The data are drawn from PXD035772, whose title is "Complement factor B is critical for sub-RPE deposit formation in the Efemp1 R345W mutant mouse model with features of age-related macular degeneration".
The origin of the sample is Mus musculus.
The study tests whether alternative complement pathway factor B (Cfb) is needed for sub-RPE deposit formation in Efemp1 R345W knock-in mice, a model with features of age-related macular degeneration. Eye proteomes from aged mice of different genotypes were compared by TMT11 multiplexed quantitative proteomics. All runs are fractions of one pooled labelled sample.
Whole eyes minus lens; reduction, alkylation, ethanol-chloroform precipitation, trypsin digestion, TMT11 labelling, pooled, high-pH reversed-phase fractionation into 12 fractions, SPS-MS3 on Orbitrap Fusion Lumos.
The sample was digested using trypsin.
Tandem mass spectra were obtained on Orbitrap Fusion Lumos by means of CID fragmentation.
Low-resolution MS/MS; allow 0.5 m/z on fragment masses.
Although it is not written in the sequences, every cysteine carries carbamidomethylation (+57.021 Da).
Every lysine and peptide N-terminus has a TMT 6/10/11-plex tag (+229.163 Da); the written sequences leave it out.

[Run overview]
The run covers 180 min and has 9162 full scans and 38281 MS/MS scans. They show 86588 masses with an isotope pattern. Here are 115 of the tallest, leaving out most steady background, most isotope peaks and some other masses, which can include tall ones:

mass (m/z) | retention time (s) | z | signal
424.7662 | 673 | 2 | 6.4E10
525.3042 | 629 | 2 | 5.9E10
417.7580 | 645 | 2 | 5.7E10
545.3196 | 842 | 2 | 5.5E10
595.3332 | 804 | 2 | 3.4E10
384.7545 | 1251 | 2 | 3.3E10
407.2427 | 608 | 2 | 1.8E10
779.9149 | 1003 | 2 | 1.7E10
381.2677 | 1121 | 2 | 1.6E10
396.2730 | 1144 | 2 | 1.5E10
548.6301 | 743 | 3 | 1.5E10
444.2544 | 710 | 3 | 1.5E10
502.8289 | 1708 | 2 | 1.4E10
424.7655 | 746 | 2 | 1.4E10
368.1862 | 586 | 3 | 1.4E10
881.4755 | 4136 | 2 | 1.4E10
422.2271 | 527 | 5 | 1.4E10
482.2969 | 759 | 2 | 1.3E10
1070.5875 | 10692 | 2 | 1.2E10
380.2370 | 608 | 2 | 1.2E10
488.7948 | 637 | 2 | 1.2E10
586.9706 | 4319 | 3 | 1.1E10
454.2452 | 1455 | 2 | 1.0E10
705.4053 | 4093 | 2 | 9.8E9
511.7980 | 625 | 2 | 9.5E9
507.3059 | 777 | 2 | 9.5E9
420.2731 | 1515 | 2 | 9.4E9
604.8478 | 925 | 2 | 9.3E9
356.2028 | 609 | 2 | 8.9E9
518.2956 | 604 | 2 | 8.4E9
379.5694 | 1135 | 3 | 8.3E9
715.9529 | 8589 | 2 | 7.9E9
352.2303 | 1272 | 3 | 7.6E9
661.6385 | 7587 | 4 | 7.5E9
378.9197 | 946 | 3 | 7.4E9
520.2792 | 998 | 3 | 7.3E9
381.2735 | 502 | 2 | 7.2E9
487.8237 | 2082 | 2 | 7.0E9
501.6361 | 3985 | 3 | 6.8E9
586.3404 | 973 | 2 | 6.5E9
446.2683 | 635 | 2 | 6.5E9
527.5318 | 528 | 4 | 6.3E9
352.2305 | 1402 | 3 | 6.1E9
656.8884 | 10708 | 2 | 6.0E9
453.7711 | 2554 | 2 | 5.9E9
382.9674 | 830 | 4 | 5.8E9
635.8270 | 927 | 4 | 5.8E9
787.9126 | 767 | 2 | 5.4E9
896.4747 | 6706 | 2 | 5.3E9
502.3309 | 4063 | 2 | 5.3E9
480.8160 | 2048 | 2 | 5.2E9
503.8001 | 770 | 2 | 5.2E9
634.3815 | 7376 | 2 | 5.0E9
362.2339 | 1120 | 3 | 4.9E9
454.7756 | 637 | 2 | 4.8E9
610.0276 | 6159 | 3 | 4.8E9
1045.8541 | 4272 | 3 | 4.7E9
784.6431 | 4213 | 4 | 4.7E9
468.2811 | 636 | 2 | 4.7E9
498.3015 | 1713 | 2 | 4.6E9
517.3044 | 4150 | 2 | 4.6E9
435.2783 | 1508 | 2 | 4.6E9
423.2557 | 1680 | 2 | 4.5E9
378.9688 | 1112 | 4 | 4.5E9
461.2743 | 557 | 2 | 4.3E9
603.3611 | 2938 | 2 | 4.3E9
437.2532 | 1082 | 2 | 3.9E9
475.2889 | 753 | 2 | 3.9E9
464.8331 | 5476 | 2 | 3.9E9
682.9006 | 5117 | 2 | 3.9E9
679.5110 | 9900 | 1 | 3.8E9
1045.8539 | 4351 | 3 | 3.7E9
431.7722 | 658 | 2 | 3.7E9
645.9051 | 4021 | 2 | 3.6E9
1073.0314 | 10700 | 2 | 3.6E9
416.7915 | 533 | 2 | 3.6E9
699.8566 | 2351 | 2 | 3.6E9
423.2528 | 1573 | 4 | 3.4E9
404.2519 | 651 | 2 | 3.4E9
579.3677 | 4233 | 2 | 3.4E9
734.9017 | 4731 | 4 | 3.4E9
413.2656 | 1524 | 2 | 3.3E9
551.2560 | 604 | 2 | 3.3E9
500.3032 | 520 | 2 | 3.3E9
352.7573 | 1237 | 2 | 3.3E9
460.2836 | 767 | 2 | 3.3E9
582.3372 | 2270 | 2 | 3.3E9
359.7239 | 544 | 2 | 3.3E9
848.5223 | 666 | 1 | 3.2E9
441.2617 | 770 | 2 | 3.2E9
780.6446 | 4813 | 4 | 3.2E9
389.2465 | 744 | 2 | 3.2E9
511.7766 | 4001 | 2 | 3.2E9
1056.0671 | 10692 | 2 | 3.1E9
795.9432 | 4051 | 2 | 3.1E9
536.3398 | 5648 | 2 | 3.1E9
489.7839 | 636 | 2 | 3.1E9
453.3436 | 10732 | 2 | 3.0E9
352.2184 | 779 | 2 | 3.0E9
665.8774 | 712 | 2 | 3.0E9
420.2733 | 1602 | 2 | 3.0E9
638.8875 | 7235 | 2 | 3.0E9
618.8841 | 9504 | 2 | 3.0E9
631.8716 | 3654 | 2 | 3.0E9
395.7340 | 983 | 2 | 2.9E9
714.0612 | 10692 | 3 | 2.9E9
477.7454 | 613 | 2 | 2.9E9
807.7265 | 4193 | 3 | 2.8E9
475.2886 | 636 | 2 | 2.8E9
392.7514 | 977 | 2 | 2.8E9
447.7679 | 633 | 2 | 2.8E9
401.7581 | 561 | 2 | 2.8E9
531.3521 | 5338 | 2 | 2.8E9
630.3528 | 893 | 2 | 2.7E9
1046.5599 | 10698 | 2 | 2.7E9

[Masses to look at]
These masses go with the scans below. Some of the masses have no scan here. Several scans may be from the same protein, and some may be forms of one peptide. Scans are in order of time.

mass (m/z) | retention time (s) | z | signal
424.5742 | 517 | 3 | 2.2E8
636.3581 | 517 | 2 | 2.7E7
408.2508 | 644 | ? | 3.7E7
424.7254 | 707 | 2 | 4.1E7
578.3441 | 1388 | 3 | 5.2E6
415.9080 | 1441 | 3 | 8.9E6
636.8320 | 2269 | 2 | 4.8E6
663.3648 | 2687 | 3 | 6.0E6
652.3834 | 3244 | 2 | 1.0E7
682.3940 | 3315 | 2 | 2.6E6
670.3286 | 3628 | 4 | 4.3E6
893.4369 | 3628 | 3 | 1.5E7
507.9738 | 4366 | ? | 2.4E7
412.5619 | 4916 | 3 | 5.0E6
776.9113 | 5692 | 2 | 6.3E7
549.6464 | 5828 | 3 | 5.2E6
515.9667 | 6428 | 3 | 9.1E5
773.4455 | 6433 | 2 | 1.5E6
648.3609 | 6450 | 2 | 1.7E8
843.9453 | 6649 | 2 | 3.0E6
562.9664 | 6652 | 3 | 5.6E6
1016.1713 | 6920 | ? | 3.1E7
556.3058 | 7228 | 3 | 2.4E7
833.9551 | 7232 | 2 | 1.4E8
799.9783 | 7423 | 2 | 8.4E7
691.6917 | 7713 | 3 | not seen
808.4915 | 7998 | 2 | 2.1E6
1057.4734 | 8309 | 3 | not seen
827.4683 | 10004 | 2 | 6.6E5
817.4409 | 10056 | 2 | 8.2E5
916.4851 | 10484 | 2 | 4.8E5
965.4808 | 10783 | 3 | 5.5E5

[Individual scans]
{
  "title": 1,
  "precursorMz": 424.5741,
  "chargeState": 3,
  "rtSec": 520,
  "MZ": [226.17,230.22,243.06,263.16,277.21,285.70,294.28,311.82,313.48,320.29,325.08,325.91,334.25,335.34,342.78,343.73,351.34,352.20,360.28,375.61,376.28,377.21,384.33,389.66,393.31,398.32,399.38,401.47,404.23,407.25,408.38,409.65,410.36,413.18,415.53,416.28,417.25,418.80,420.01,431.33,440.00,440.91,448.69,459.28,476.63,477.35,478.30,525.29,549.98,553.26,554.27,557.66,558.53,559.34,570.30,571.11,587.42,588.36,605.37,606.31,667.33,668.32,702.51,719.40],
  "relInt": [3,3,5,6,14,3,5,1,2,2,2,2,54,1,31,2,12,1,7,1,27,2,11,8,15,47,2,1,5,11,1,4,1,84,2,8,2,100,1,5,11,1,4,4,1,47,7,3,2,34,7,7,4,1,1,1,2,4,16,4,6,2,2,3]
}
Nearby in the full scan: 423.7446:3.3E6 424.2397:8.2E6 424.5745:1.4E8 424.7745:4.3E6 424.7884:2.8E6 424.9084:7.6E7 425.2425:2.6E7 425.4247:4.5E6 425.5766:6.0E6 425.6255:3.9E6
Fragment ions:
376.28	y1
477.35	y2
605.37	y3
719.40	y4
360.28	y4^2
416.28	b2
553.26	b3
277.21	b3^2
667.33	b4
334.25	b4^2
398.32	b5^2
448.69	b6^2
459.28	y2-H2O
587.42	y3-H2O
588.36	y3-NH3
351.34	y4-H2O^2
440.00	b6-H2O^2
525.29	a3
389.66	b5-NH3^2 or b5-H2O^2
418.80	p-H2O^3
377.21	y1 iso1
417.25	b2 iso1
478.30	y2 iso1
554.27	b3 iso1
606.31	y3 iso1
668.32	b4 iso1
Putative peptide: GEHNQTK
Confidence: 95%
Source protein: LIM domain and actin-binding protein 1 (Lima1, Q9ERG0)

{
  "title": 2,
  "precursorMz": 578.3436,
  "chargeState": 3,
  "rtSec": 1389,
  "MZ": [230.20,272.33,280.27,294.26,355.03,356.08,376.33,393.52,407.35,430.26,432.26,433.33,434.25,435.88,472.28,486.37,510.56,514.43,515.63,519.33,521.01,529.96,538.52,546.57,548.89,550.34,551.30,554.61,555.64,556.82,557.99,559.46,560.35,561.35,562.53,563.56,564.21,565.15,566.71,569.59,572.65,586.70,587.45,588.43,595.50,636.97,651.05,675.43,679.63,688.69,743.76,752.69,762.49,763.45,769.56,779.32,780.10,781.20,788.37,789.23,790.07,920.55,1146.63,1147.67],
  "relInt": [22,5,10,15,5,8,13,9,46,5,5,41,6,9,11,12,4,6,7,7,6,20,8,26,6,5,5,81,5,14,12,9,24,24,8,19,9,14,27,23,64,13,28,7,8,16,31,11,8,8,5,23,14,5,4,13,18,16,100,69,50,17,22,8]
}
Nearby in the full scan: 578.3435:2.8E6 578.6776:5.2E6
Fragment ions:
376.33	y1
433.33	y2
561.35	y3
675.43	y4
762.49	y5
432.26	y6^2
920.55	y7
1146.63	y9
587.45	b1
294.26	b1^2
407.35	b3^2
435.88	b4^2
486.37	b5^2
529.96	b6^2
651.05	b8^2
679.63	b9^2
521.01	b6-H2O^2
559.46	a1
572.65	p-H2O^3
434.25	y2 iso1
562.53	y3 iso1
588.43	b1 iso1
763.45	y5 iso1
1147.67	y9 iso1
Putative peptide: KPEGTSNQGK
Confidence: 99%
Source protein: Ribosome-binding protein 1 (Rrbp1, Q99PL5)

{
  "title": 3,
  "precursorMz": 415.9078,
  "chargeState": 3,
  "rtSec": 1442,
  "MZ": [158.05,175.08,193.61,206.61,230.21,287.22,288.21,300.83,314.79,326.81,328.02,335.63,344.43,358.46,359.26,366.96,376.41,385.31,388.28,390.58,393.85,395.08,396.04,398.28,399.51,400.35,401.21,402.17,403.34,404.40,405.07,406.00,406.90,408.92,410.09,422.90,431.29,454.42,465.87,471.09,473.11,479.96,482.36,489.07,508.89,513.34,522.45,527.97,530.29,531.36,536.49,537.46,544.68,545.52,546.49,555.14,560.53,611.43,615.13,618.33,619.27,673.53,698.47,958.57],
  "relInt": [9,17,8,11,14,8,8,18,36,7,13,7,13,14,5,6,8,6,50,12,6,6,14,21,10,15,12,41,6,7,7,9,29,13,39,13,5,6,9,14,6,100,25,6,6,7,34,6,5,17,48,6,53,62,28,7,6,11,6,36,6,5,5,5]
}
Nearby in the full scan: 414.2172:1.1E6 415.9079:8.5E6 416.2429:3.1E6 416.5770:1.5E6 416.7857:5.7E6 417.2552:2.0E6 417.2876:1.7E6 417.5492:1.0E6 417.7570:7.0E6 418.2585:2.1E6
Fragment ions:
175.08	y1
402.17	y3
531.36	y4
618.33	y5
193.61	b1^2
314.79	b3^2
358.46	b4^2
422.90	b5^2
958.57	b6
479.96	b6^2
536.49	b7^2
158.05	y1-NH3
300.83	y5-H2O^2
482.36	b2-NH3
611.43	b3-NH3
410.09	p-H2O^3
403.34	y3 iso1
619.27	y5 iso1
Putative peptide: RIESENLR
Confidence: 99%
Source protein: Microtubule-associated protein 9 (Map9, Q3TRR0)

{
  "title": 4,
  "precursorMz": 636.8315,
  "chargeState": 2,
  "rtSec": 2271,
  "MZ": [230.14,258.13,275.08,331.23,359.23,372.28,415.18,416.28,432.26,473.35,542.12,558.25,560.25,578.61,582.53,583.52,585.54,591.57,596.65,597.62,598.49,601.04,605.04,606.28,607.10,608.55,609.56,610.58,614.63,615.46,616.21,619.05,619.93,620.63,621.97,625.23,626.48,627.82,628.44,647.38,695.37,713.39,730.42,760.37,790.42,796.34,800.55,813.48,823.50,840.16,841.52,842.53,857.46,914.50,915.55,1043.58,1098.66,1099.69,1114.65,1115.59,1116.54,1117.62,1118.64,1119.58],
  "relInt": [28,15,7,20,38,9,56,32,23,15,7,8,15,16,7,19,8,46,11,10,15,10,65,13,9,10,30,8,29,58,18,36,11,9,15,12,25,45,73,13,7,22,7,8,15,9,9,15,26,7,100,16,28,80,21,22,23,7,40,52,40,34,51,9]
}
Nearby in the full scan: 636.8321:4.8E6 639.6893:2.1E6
Fragment ions:
432.26	y3
560.25	y4
647.38	y5
760.37	y6
857.46	y7
914.50	y8
359.23	b1
626.48	b4
713.39	b5
841.52	b6
1098.66	b8
415.18	y3-NH3
695.37	b5-H2O
823.50	b6-H2O
331.23	a1
813.48	a6
627.82	p-H2O^2
842.53	b6 iso1
915.55	y8 iso1
1099.69	b8 iso1
Putative peptide: EGPLSQPCR
Confidence: 99%
Source protein: Voltage-dependent L-type calcium channel subunit alpha-1S (Cacna1s, Q02789)

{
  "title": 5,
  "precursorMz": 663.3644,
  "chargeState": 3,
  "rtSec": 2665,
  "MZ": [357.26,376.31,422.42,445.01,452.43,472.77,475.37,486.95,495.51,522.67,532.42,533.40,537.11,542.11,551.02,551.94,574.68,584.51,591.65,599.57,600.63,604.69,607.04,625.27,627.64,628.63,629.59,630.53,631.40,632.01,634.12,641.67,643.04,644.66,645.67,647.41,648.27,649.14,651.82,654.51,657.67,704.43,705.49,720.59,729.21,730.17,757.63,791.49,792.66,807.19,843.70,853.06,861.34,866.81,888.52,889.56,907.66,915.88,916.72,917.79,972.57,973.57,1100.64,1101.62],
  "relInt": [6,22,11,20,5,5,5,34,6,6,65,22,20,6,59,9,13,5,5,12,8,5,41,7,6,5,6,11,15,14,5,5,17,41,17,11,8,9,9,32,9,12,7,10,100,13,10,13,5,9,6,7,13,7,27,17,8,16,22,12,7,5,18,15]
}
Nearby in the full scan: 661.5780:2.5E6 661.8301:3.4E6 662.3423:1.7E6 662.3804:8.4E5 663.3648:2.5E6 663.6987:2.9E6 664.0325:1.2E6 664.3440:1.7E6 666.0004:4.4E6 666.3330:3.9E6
Fragment ions:
376.31	y1
475.37	y2
532.42	y3
647.41	y4
704.43	y5
791.49	y6
888.52	y7
445.01	y7^2
422.42	b5^2
972.57	b6
486.95	b6^2
1100.64	b7
551.02	b7^2
599.57	b8^2
643.04	b9^2
729.21	b11^2
757.63	b12^2
807.19	b13^2
657.67	p-H2O^3
533.40	y3 iso1
792.66	y6 iso1
889.56	y7 iso1
973.57	b6 iso1
1101.62	b7 iso1
Putative peptide: RQLSEEQPSGN[+0.9840]GVK
Confidence: 99%
Source protein: mRNA (2'-O-methyladenosine-N(6)-)-methyltransferase (Pcif1, P59114)

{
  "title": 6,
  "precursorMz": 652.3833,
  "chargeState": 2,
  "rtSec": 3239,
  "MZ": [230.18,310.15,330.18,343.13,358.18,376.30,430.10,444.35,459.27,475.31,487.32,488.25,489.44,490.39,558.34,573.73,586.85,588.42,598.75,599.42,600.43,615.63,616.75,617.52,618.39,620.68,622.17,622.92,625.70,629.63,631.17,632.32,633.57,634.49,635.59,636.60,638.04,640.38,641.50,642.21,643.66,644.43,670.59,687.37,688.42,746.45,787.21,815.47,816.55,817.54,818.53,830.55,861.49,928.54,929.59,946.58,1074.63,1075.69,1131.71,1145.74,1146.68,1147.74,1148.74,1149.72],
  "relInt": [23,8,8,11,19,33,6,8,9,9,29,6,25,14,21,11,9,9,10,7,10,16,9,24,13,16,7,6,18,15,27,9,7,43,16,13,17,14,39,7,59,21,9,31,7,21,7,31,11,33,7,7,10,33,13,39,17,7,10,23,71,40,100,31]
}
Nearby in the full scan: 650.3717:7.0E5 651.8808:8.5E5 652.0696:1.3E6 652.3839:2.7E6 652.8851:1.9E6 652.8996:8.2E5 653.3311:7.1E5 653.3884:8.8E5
Fragment ions:
376.30	y1
489.44	y2
617.52	y3
746.45	y4
817.54	y5
946.58	y6
358.18	b1
487.32	b2
558.34	b3
687.37	b4
815.47	b5
928.54	b6
599.42	y3-H2O
600.43	y3-NH3
330.18	a1
459.27	a2
643.66	p-H2O^2
488.25	b2 iso1
688.42	b4 iso1
816.55	b5 iso1
818.53	y5 iso1
Putative peptide: QEAEQLK
Confidence: 99%
Source protein: Guanine nucleotide-binding protein G(I)/G(S)/G(T) subunit beta-1 (Gnb1, P62874) (or a close relative)

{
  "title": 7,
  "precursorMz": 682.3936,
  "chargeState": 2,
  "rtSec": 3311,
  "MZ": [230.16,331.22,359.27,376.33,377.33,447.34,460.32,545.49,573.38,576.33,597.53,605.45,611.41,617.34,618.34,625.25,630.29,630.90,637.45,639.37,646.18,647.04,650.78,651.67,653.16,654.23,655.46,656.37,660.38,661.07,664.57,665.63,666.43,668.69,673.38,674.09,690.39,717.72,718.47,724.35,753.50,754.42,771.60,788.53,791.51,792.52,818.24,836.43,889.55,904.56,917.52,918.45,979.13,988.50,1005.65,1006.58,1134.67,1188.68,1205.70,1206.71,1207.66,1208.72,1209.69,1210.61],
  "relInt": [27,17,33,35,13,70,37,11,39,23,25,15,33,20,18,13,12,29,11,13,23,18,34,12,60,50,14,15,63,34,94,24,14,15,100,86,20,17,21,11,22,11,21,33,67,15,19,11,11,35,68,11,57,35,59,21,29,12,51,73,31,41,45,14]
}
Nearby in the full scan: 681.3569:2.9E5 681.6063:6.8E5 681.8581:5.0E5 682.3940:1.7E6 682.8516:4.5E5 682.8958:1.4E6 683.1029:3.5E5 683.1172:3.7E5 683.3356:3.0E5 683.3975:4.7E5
Fragment ions:
376.33	y1
447.34	y2
576.33	y3
690.39	y4
791.51	y5
904.56	y6
1005.65	y7
359.27	b1
460.32	b2
573.38	b3
788.53	b5
917.52	b6
988.50	b7
656.37	b4-H2O
331.22	a1
545.49	a3
889.55	a6
673.38	p-H2O^2
792.52	y5 iso1
918.45	b6 iso1
1006.58	y7 iso1
Putative peptide: ETLTNEAK
Confidence: 99%
Source protein: Pericentrin (Pcnt, P48725)

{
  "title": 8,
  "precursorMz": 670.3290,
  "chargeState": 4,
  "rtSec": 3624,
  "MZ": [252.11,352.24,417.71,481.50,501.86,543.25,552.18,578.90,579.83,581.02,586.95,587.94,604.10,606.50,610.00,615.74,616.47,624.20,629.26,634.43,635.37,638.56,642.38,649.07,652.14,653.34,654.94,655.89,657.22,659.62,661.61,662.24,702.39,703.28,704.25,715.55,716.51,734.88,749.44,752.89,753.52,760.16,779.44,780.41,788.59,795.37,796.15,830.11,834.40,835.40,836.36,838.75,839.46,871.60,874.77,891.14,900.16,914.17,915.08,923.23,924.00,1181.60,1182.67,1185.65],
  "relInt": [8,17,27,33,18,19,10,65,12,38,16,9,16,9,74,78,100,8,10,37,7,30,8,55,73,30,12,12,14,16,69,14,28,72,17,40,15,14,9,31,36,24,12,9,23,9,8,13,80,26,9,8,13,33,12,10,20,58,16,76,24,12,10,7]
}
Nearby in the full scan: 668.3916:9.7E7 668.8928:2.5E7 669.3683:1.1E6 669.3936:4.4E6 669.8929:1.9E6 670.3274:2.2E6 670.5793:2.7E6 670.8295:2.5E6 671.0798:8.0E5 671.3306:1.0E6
Fragment ions:
481.50	y9^2
581.02	y11^2
616.47	y12^2
652.14	y13^2
752.89	y15^2
788.59	y16^2
838.75	y17^2
874.77	y18^2
923.23	y19^2
659.62	y20^3
703.28	b4
834.40	b5
760.16	b13^2
795.37	b14^2
749.44	y7-H2O
715.55	b12-H2O^2
702.39	y14^2 or y21^3
704.25	b4 iso1
835.40	b5 iso1
Putative peptide: QCGQMPATATTAAAQPPTAHGPER
Confidence: 90%
Source protein: BAG family molecular chaperone regulator 3 (Bag3, Q9JLV1)

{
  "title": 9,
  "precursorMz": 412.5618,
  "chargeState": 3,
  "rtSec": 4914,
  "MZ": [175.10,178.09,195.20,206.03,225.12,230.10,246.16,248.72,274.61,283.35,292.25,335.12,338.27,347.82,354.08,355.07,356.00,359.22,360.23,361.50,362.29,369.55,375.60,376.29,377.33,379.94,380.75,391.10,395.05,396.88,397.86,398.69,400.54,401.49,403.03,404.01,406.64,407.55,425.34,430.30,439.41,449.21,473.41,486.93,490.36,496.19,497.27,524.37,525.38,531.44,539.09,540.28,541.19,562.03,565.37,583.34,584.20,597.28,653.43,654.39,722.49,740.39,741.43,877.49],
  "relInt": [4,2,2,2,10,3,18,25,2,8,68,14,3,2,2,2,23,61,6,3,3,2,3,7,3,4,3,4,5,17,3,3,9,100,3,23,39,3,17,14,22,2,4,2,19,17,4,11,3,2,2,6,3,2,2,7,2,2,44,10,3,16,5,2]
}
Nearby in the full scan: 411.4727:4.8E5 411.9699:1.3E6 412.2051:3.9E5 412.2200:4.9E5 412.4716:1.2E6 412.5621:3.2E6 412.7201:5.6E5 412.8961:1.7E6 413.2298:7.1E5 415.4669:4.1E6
Fragment ions:
175.10	y1
246.16	y2
359.22	y3
248.72	y4^2
583.34	y5
292.25	y5^2
524.37	b2
653.43	b3
740.39	b4
877.49	b5
439.41	b5^2
531.44	b7^2
430.30	y7^2 or b5-H2O^2
406.64	p-H2O^3
360.23	y3 iso1
525.38	b2 iso1
584.20	y5 iso1
654.39	b3 iso1
741.43	b4 iso1
Putative peptide: FFESHIAR
Confidence: 99%
Source protein: Stromal cell-derived factor 1 (Cxcl12, P40224)

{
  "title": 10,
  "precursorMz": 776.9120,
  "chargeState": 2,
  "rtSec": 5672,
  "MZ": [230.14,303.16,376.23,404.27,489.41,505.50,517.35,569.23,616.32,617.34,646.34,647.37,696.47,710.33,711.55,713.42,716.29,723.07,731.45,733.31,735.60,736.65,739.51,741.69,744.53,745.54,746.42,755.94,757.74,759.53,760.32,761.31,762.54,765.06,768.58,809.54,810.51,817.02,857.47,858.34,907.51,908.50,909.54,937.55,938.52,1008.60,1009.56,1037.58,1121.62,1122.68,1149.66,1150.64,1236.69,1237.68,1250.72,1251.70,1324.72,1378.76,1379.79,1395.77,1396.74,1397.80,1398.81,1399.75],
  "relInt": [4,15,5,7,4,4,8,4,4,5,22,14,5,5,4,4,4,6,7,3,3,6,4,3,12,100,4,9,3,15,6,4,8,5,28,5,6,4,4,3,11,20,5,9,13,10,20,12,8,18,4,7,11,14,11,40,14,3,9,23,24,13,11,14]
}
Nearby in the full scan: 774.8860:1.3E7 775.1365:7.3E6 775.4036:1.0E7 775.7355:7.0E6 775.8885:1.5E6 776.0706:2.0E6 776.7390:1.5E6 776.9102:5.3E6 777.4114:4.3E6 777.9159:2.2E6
Fragment ions:
303.16	y2
616.32	y5
744.53	y6
907.51	y7
1149.66	y9
1236.69	y10
404.27	b2
517.35	b3
646.34	b4
809.54	b5
937.55	b6
1008.60	b7
1121.62	b8
1250.72	b9
1378.76	b10
376.23	a2
489.41	a3
Putative peptide: SSLEYQALEQR
Confidence: 99%
Source protein: Interphotoreceptor matrix proteoglycan 1 (Impg1, Q8R1W8)

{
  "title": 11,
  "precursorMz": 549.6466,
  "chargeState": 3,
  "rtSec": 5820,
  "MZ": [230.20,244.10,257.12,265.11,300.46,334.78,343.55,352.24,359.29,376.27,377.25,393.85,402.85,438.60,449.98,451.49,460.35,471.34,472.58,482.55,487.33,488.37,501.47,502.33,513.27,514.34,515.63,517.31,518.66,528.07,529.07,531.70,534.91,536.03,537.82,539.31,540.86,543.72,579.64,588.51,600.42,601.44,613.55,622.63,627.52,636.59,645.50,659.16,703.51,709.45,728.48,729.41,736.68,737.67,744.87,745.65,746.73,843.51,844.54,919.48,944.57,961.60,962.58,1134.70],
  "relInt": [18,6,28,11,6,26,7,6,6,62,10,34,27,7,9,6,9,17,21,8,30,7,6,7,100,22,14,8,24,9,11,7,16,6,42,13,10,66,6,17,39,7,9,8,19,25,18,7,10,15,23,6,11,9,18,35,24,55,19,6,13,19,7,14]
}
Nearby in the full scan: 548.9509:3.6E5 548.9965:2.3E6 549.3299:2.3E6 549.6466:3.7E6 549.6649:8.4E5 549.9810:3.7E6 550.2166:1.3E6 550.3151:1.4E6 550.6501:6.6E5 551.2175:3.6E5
Fragment ions:
376.27	y1
513.27	y2
703.51	y3
352.24	y3^2
402.85	y4^2
919.48	y5
460.35	y5^2
659.16	y9^2
487.33	b3
600.42	b4
728.48	b5
843.51	b6
944.57	b7
1134.70	b8
636.59	b9^2
359.29	y1-NH3
451.49	y5-H2O^2
627.52	b9-H2O^2
543.72	p-H2O^3
377.25	y1 iso1
488.37	b3 iso1
514.34	y2 iso1
601.44	b4 iso1
729.41	b5 iso1
844.54	b6 iso1
Putative peptide: TGVIQDTW[+3.9949]HK
Confidence: 90%
Source protein: Ribosome-binding protein 1 (Rrbp1, Q99PL5)

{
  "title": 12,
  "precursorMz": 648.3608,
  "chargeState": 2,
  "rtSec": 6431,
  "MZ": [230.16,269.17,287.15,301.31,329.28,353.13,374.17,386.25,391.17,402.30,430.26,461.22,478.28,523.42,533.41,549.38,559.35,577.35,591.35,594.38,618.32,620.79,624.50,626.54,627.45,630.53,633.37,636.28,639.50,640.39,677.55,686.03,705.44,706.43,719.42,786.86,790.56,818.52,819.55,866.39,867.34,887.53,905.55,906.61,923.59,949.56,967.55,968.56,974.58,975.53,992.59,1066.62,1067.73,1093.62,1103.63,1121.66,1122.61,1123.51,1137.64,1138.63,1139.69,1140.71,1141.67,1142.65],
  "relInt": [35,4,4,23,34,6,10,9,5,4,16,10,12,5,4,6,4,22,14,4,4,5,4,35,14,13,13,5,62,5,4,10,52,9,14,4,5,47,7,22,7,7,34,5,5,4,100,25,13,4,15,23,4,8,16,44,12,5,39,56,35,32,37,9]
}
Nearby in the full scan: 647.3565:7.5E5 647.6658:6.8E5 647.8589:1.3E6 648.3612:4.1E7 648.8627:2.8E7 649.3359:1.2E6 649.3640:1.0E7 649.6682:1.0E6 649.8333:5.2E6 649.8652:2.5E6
Fragment ions:
391.17	y3
478.28	y4
591.35	y5
719.42	y6
866.39	y7
967.55	y8
329.28	b1
430.26	b2
577.35	b3
705.44	b4
818.52	b5
905.55	b6
992.59	b7
1121.66	b8
374.17	y3-NH3
461.22	y4-NH3
949.56	y8-H2O
559.35	b3-H2O
887.53	b6-H2O
974.58	b7-H2O
1103.63	b8-H2O
301.31	a1
402.30	a2
549.38	a3
790.56	a5
1093.62	a8
639.50	p-H2O^2
706.43	b4 iso1
819.55	b5 iso1
867.34	y7 iso1
906.61	b6 iso1
968.56	y8 iso1
1122.61	b8 iso1
Putative peptide: VTFQLSSER
Confidence: 99%
Source protein: Myosin, heavy polypeptide 13, skeletal muscle (Myh13, B1AR69)

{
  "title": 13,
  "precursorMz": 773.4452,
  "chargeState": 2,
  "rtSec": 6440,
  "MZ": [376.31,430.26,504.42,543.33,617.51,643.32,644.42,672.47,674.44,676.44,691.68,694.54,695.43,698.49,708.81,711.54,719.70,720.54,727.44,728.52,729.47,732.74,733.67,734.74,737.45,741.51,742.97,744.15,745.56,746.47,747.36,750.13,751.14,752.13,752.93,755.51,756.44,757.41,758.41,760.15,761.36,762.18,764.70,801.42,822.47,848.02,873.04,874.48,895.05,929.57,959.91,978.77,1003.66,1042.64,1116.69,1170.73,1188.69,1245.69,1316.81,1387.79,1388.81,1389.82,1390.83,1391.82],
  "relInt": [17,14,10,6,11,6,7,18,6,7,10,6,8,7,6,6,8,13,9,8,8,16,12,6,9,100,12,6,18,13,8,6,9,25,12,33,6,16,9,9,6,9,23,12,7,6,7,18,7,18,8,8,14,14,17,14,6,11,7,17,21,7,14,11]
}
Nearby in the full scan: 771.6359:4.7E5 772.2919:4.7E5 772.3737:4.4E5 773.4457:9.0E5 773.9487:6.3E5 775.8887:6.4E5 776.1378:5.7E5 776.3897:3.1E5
Fragment ions:
376.31	y1
504.42	y2
617.51	y3
745.56	y4
874.48	y5
1003.66	y6
1116.69	y7
1245.69	y8
430.26	b2
543.33	b3
672.47	b4
801.42	b5
929.57	b6
1042.64	b7
1170.73	b8
644.42	a4
764.70	p-H2O^2
Putative peptide: AELEEQLQK
Confidence: 99%
Source protein: Pericentrin (Pcnt, P48725)

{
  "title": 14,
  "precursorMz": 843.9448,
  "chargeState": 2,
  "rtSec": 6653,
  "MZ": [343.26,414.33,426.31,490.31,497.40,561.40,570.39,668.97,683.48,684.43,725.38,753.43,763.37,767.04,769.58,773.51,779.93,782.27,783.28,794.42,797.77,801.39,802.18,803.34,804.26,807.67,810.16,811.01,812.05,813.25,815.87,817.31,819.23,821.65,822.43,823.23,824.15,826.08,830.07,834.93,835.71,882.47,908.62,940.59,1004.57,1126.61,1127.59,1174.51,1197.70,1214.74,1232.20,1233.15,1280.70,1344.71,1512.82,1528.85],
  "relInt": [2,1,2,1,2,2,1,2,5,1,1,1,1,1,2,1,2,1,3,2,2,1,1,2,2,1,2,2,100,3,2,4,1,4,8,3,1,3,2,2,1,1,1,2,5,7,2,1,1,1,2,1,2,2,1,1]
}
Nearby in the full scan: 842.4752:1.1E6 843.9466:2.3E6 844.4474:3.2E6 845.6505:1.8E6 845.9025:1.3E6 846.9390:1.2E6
Fragment ions:
683.48	y6
1126.61	y10
343.26	b1
561.40	b3
1004.57	b7
834.93	p-H2O^2
684.43	y6 iso1
1127.59	y10 iso1
Putative peptide: LM[+15.9949]APGCEPLAVQR
Confidence: 98%
Source protein: L-fucose kinase (Fcsk, Q7TMC8)

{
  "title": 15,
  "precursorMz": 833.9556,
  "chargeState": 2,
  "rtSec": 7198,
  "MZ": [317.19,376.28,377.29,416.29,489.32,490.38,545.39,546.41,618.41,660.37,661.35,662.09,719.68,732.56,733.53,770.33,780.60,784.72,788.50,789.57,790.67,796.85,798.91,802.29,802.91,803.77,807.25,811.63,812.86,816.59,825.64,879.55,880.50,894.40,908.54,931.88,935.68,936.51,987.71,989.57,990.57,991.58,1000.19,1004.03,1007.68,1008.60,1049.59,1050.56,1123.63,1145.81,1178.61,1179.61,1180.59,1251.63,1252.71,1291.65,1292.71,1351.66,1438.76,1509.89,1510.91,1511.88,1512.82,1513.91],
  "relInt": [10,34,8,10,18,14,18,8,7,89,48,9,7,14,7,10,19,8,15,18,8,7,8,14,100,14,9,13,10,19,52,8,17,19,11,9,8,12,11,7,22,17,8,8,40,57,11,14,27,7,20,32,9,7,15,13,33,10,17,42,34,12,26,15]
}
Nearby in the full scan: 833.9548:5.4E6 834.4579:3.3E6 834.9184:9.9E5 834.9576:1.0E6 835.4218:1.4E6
Fragment ions:
376.28	y1
489.32	y2
618.41	y3
732.56	y4
879.55	y5
1007.68	y6
1251.63	y8
317.19	b1
416.29	b2
545.39	b3
660.37	b4
788.50	b5
1049.59	b7
1178.61	b8
1291.65	b9
989.57	y6-H2O
990.57	y6-NH3
770.33	b5-H2O
377.29	y1 iso1
546.41	b3 iso1
661.35	b4 iso1
733.53	y4 iso1
991.58	y6-NH3 iso1
Putative peptide: SVEDQFNEIK
Confidence: 99%
Source protein: Myosin, heavy polypeptide 13, skeletal muscle (Myh13, B1AR69)

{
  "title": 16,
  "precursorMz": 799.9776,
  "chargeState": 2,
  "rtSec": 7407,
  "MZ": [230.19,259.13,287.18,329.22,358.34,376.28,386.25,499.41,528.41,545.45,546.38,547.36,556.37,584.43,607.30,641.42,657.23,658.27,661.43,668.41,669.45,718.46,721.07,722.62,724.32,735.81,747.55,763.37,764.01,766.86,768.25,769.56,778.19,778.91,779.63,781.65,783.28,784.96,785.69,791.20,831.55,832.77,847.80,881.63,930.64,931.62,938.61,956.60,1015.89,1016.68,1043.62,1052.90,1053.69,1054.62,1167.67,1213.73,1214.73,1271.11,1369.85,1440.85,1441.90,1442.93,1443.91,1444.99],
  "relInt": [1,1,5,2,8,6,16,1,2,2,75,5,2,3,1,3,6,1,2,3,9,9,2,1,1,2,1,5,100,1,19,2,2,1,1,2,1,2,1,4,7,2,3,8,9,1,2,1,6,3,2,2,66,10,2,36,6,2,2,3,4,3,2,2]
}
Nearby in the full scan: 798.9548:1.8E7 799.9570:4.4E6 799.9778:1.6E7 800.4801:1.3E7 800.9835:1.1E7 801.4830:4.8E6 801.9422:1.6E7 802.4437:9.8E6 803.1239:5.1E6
Fragment ions:
376.28	y1
546.38	y3
661.43	y4
718.46	y5
831.55	y6
930.64	y7
1213.73	y10
287.18	b1
386.25	b2
556.37	b4
669.45	b5
881.63	b7
938.61	b8
1053.69	b9
641.42	a5
358.34	a2 or y1-H2O
791.20	p-H2O^2
547.36	y3 iso1
931.62	y7 iso1
1054.62	b9 iso1
1214.73	y10 iso1
Putative peptide: GVP[+15.9949]GIVIGDP[+15.9949]GK
Confidence: 75%
Source protein: Type IV collagen alpha 6 chain (Col4a6, Q9ESQ1), if the peptide is right

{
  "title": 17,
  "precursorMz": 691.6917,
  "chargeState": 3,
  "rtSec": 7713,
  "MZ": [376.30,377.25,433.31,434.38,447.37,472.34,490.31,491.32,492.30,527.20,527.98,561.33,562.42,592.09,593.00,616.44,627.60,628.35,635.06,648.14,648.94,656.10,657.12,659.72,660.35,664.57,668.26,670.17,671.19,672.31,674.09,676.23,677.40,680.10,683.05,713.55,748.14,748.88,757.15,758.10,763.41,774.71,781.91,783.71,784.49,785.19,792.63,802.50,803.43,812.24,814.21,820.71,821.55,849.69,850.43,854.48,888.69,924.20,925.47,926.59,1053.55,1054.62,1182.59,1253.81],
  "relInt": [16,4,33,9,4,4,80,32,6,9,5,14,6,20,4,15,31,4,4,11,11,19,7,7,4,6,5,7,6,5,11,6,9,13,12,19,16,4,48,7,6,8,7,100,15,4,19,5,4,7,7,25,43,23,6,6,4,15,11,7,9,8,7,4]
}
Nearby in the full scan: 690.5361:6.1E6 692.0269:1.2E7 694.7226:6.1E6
Fragment ions:
376.30	y1
433.31	y2
561.33	y4
763.41	y6
748.88	y14^2
854.48	b5
925.47	b6
1053.55	b8
527.20	b8^2
1182.59	b9
592.09	b9^2
627.60	b10^2
656.10	b11^2
713.55	b12^2
757.15	b13^2
820.71	b15^2
849.69	b16^2
802.50	y7-H2O
683.05	y13-H2O^2
490.31	y3 or b2
792.63	y15^2 or b14^2
377.25	y1 iso1
434.38	y2 iso1
562.42	y4 iso1
926.59	b6 iso1
Putative peptide: LFSNYAGAEAGDSAGGK
Confidence: 99%
Source protein: Myosin, heavy polypeptide 13, skeletal muscle (Myh13, B1AR69)

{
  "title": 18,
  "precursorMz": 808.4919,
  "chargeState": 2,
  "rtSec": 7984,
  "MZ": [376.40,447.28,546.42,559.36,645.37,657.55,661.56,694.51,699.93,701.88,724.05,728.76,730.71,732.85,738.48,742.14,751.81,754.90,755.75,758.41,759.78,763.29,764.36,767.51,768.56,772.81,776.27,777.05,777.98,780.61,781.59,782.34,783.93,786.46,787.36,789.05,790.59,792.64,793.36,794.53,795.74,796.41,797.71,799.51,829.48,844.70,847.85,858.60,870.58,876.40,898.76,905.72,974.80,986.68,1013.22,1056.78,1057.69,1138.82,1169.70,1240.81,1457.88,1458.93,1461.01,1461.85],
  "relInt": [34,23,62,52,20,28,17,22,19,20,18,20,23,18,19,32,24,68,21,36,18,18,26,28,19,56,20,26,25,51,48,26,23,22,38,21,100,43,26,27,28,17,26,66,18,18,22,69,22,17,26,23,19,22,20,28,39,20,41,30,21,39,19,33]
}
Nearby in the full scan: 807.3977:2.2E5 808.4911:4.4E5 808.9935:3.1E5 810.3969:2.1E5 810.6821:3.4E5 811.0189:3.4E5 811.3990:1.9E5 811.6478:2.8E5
Fragment ions:
376.40	y1
447.28	y2
858.60	y6
986.68	y7
1057.69	y8
559.36	b3
758.41	b5
1169.70	b9
1240.81	b10
799.51	p-H2O^2
Putative peptide: SLEAQGLQLAK
Confidence: 99%
Source protein: Pleckstrin homology domain-containing family D member 1 (Plekhd1, B2RPU2)

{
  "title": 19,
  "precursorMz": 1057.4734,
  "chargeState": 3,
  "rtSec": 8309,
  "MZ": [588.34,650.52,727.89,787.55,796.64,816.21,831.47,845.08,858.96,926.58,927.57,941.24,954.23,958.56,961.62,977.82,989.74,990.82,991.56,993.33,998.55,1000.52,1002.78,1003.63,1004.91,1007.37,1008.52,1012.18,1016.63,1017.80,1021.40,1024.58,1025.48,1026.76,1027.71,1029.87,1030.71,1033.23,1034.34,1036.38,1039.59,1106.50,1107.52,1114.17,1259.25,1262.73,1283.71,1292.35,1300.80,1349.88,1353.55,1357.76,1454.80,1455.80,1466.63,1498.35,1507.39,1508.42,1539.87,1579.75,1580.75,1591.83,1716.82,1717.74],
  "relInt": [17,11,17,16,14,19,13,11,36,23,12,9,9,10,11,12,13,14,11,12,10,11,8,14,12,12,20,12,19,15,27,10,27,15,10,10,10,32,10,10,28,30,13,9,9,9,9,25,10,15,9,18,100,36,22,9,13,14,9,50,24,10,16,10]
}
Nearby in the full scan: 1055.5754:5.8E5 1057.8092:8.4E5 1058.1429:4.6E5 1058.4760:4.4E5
Fragment ions:
650.52	y3
926.58	y5
1039.59	y6
1300.80	y8
1357.76	y9
1454.80	y10
1591.83	y11
796.64	y11^2
989.74	y14^2
1033.23	y15^2
1292.35	y19^2
1349.88	y20^2
588.34	b3
831.47	b5
991.56	b6
1106.50	b7
1353.55	b9
1466.63	b10
1579.75	b11
1716.82	b12
858.96	b12^2
1114.17	b17-H2O^2
927.57	y5 iso1
1107.52	b7 iso1
1455.80	y10 iso1
1580.75	b11 iso1
1717.74	b12 iso1
Putative peptide: NEDNECDSCLIHPGCTIFENCK
Confidence: 99%
Source protein: Inactive serine protease PAMR1 (Pamr1, Q8BU25)

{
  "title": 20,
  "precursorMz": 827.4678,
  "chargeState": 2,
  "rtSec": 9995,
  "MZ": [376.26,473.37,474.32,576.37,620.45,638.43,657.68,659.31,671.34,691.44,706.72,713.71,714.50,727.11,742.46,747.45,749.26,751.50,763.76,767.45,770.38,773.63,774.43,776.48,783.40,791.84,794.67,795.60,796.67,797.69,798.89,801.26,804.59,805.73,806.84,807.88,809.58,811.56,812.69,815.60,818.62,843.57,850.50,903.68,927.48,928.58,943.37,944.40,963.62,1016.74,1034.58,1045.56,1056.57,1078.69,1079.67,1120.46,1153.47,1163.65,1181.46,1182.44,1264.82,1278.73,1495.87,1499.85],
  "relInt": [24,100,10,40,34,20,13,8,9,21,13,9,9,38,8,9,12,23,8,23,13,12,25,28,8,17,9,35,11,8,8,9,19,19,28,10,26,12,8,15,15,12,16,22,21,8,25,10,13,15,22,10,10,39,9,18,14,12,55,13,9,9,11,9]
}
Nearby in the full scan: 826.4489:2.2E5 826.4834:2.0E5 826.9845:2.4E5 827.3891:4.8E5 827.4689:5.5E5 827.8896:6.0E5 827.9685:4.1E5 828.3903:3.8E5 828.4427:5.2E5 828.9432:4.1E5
Fragment ions:
376.26	y1
576.37	y3
691.44	y4
804.59	y5
903.68	y6
1016.74	y7
1163.65	y8
1264.82	y9
638.43	b3
751.50	b4
850.50	b5
963.62	b6
1078.69	b7
1278.73	b9
473.37	b2-H2O
620.45	b3-H2O
818.62	p-H2O^2
474.32	b2-H2O iso1
1079.67	b7 iso1
Putative peptide: CTFIVLDAEK
Confidence: 99%
Source protein: Alpha/beta-tubulin-N-acetyltransferase 9 (Nat9, Q3UG98)

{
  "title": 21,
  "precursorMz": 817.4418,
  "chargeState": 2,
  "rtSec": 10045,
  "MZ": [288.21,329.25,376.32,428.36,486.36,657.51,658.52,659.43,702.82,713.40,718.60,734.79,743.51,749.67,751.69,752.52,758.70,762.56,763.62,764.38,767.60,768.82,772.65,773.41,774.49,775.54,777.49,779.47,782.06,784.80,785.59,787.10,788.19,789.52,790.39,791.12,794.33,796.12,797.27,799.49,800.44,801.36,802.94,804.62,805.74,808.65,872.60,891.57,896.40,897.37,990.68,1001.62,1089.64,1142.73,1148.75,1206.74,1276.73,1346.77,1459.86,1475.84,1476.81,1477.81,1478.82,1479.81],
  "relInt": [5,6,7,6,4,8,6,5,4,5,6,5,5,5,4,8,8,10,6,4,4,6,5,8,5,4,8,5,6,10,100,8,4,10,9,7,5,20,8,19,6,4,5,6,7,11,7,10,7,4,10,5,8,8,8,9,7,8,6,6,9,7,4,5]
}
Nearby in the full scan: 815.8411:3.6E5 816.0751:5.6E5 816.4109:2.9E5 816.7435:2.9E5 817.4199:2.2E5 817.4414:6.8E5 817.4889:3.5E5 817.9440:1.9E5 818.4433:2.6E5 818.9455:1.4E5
Fragment ions:
288.21	y2
743.51	y6
872.60	y7
1001.62	y8
1148.75	y9
1276.73	y10
486.36	b2
762.56	b4
891.57	b5
990.68	b6
1089.64	b7
1346.77	b9
1459.86	b10
808.65	p-H2O^2
763.62	b4 iso1
Putative peptide: QQFEEVVQELR
Confidence: 99%
Source protein: Pleckstrin homology domain-containing family D member 1 (Plekhd1, B2RPU2)

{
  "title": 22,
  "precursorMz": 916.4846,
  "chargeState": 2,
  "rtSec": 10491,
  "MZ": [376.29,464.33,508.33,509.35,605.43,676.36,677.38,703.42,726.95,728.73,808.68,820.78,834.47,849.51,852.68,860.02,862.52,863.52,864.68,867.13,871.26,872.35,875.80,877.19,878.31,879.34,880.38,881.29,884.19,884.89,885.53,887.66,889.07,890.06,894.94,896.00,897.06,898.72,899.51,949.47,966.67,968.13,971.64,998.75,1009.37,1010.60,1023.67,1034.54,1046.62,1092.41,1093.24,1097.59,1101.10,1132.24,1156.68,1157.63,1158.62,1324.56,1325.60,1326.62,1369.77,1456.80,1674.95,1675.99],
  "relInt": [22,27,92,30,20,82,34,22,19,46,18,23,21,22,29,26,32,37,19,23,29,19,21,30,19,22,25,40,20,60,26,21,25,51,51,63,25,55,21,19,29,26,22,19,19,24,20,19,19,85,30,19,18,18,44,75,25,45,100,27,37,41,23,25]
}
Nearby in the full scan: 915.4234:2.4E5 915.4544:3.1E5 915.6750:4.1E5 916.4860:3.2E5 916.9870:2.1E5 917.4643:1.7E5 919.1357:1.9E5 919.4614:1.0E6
Fragment ions:
376.29	y1
605.43	y4
1156.68	y9
728.73	y12^2
464.33	b2
862.52	b6
1456.80	b12
834.47	a6
676.36	b4 or y5
Putative peptide: FSPDGEFFATAGK
Confidence: 90%
Source protein: DmX-like protein 1 (Dmxl1, Q6PNC0)

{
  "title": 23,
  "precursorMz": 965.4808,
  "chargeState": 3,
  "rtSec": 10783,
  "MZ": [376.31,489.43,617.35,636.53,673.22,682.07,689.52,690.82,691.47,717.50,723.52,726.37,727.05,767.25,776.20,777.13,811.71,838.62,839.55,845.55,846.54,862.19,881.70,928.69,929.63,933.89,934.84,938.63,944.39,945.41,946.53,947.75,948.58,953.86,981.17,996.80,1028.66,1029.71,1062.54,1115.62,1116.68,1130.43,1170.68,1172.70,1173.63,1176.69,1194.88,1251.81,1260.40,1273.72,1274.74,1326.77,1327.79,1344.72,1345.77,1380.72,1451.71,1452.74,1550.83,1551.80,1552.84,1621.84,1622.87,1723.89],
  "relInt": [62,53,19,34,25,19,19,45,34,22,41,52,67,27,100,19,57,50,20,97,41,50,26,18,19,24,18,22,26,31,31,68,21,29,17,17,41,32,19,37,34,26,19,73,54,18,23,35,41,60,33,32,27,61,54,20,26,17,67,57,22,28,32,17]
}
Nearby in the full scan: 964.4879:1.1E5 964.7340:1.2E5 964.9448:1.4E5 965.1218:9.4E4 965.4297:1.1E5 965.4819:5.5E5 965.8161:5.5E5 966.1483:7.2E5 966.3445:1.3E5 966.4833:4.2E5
Fragment ions:
376.31	y1
489.43	y2
636.53	y3
723.52	y4
838.62	y5
1028.66	y6
1115.62	y7
1172.70	y8
1273.72	y9
1344.72	y10
673.22	y10^2
689.52	b4
845.55	b6
946.53	b7
1176.69	b9
617.35	b10^2
1380.72	b11
690.82	b11^2
1451.71	b12
726.37	b12^2
1550.83	b13
776.20	b13^2
1621.84	b14
811.71	b14^2
862.19	b15^2
933.89	b17^2
1130.43	b20^2
1260.40	b22^2
682.07	b11-H2O^2
717.50	b12-H2O^2
881.70	b16-H2O^2
1194.88	b21-H2O^2
839.55	y5 iso1
846.54	b6 iso1
1029.71	y6 iso1
1173.63	y8 iso1
1274.74	y9 iso1
1345.77	y10 iso1
1452.74	b12 iso1
1551.80	b13 iso1
1622.87	b14 iso1
Putative peptide: VSCLGVTDDGM[+15.9949]AVATGSW[+3.9949]DSFLK
Confidence: 90%
Source protein: Guanine nucleotide-binding protein G(I)/G(S)/G(T) subunit beta-1 (Gnb1, P62874) (or a close relative)

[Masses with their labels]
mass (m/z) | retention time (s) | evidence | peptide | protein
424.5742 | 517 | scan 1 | GEHNQTK | Lima1
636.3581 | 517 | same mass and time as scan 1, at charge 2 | GEHNQTK | Lima1
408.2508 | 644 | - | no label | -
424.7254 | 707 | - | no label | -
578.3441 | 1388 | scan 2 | KPEGTSNQGK | Rrbp1
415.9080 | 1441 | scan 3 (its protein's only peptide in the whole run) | RIESENLR | Map9 (rests on one peptide)
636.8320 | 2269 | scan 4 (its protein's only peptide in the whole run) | EGPLSQPCR | Cacna1s (rests on one peptide)
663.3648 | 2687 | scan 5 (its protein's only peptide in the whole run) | RQLSEEQPSGN[+0.9840]GVK | Pcif1 (rests on one peptide)
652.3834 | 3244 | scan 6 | QEAEQLK | Gnb1 (or a close relative)
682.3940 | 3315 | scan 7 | ETLTNEAK | Pcnt
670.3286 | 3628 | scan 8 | QCGQMPATATTAAAQPPTAHGPER | Bag3
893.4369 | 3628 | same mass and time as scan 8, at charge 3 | QCGQMPATATTAAAQPPTAHGPER | Bag3
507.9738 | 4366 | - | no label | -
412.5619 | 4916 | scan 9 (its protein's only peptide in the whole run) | FFESHIAR | Cxcl12 (rests on one peptide)
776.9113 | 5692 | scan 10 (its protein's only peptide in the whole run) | SSLEYQALEQR | Impg1 (rests on one peptide)
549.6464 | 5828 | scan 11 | TGVIQDTW[+3.9949]HK | Rrbp1
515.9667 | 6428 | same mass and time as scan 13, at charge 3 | AELEEQLQK | Pcnt
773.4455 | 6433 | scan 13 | AELEEQLQK | Pcnt
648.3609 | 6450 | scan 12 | VTFQLSSER | Myh13
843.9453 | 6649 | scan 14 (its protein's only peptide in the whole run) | LM[+15.9949]APGCEPLAVQR | Fcsk (rests on one peptide)
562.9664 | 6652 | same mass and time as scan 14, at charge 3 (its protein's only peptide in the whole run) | LM[+15.9949]APGCEPLAVQR | Fcsk (rests on one peptide)
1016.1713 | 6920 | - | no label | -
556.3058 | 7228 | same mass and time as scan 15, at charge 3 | SVEDQFNEIK | Myh13
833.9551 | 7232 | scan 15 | SVEDQFNEIK | Myh13
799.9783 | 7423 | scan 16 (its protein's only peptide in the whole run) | GVP[+15.9949]GIVIGDP[+15.9949]GK (uncertain) | Col4a6, if the peptide is right (rests on one peptide)
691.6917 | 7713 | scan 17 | LFSNYAGAEAGDSAGGK | Myh13
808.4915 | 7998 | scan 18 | SLEAQGLQLAK | Plekhd1
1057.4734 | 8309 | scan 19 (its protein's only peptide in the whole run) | NEDNECDSCLIHPGCTIFENCK | Pamr1 (rests on one peptide)
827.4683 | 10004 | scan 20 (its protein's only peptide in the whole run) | CTFIVLDAEK | Nat9 (rests on one peptide)
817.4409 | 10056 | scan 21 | QQFEEVVQELR | Plekhd1
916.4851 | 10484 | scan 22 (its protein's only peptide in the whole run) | FSPDGEFFATAGK | Dmxl1 (rests on one peptide)
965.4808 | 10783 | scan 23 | VSCLGVTDDGM[+15.9949]AVATGSW[+3.9949]DSFLK | Gnb1 (or a close relative)

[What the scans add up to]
- Scans 2 and 11: 2 peptides of Ribosome-binding protein 1 (Rrbp1, Q99PL5). These scans cover residues 441-450 and 881-890 of its 1605 residues.
- Scans 6 and 23: 2 peptides of Guanine nucleotide-binding protein G(I)/G(S)/G(T) subunit beta-1 (Gnb1, P62874). These scans cover residues 9-15 and 315-337 of its 340 residues. Each could also come from a close relative.
- Scans 7 and 13: 2 peptides of Pericentrin (Pcnt, P48725). These scans cover residues 746-754 and 1171-1178 of its 2898 residues.
- Scans 12, 15 and 17: 3 peptides of Myosin, heavy polypeptide 13, skeletal muscle (Myh13, B1AR69). These scans cover residues 275-283, 622-638 and 1255-1264 of its 1938 residues.
- Scans 18 and 21: 2 peptides of Pleckstrin homology domain-containing family D member 1 (Plekhd1, B2RPU2). These scans cover residues 151-161 and 199-209 of its 505 residues.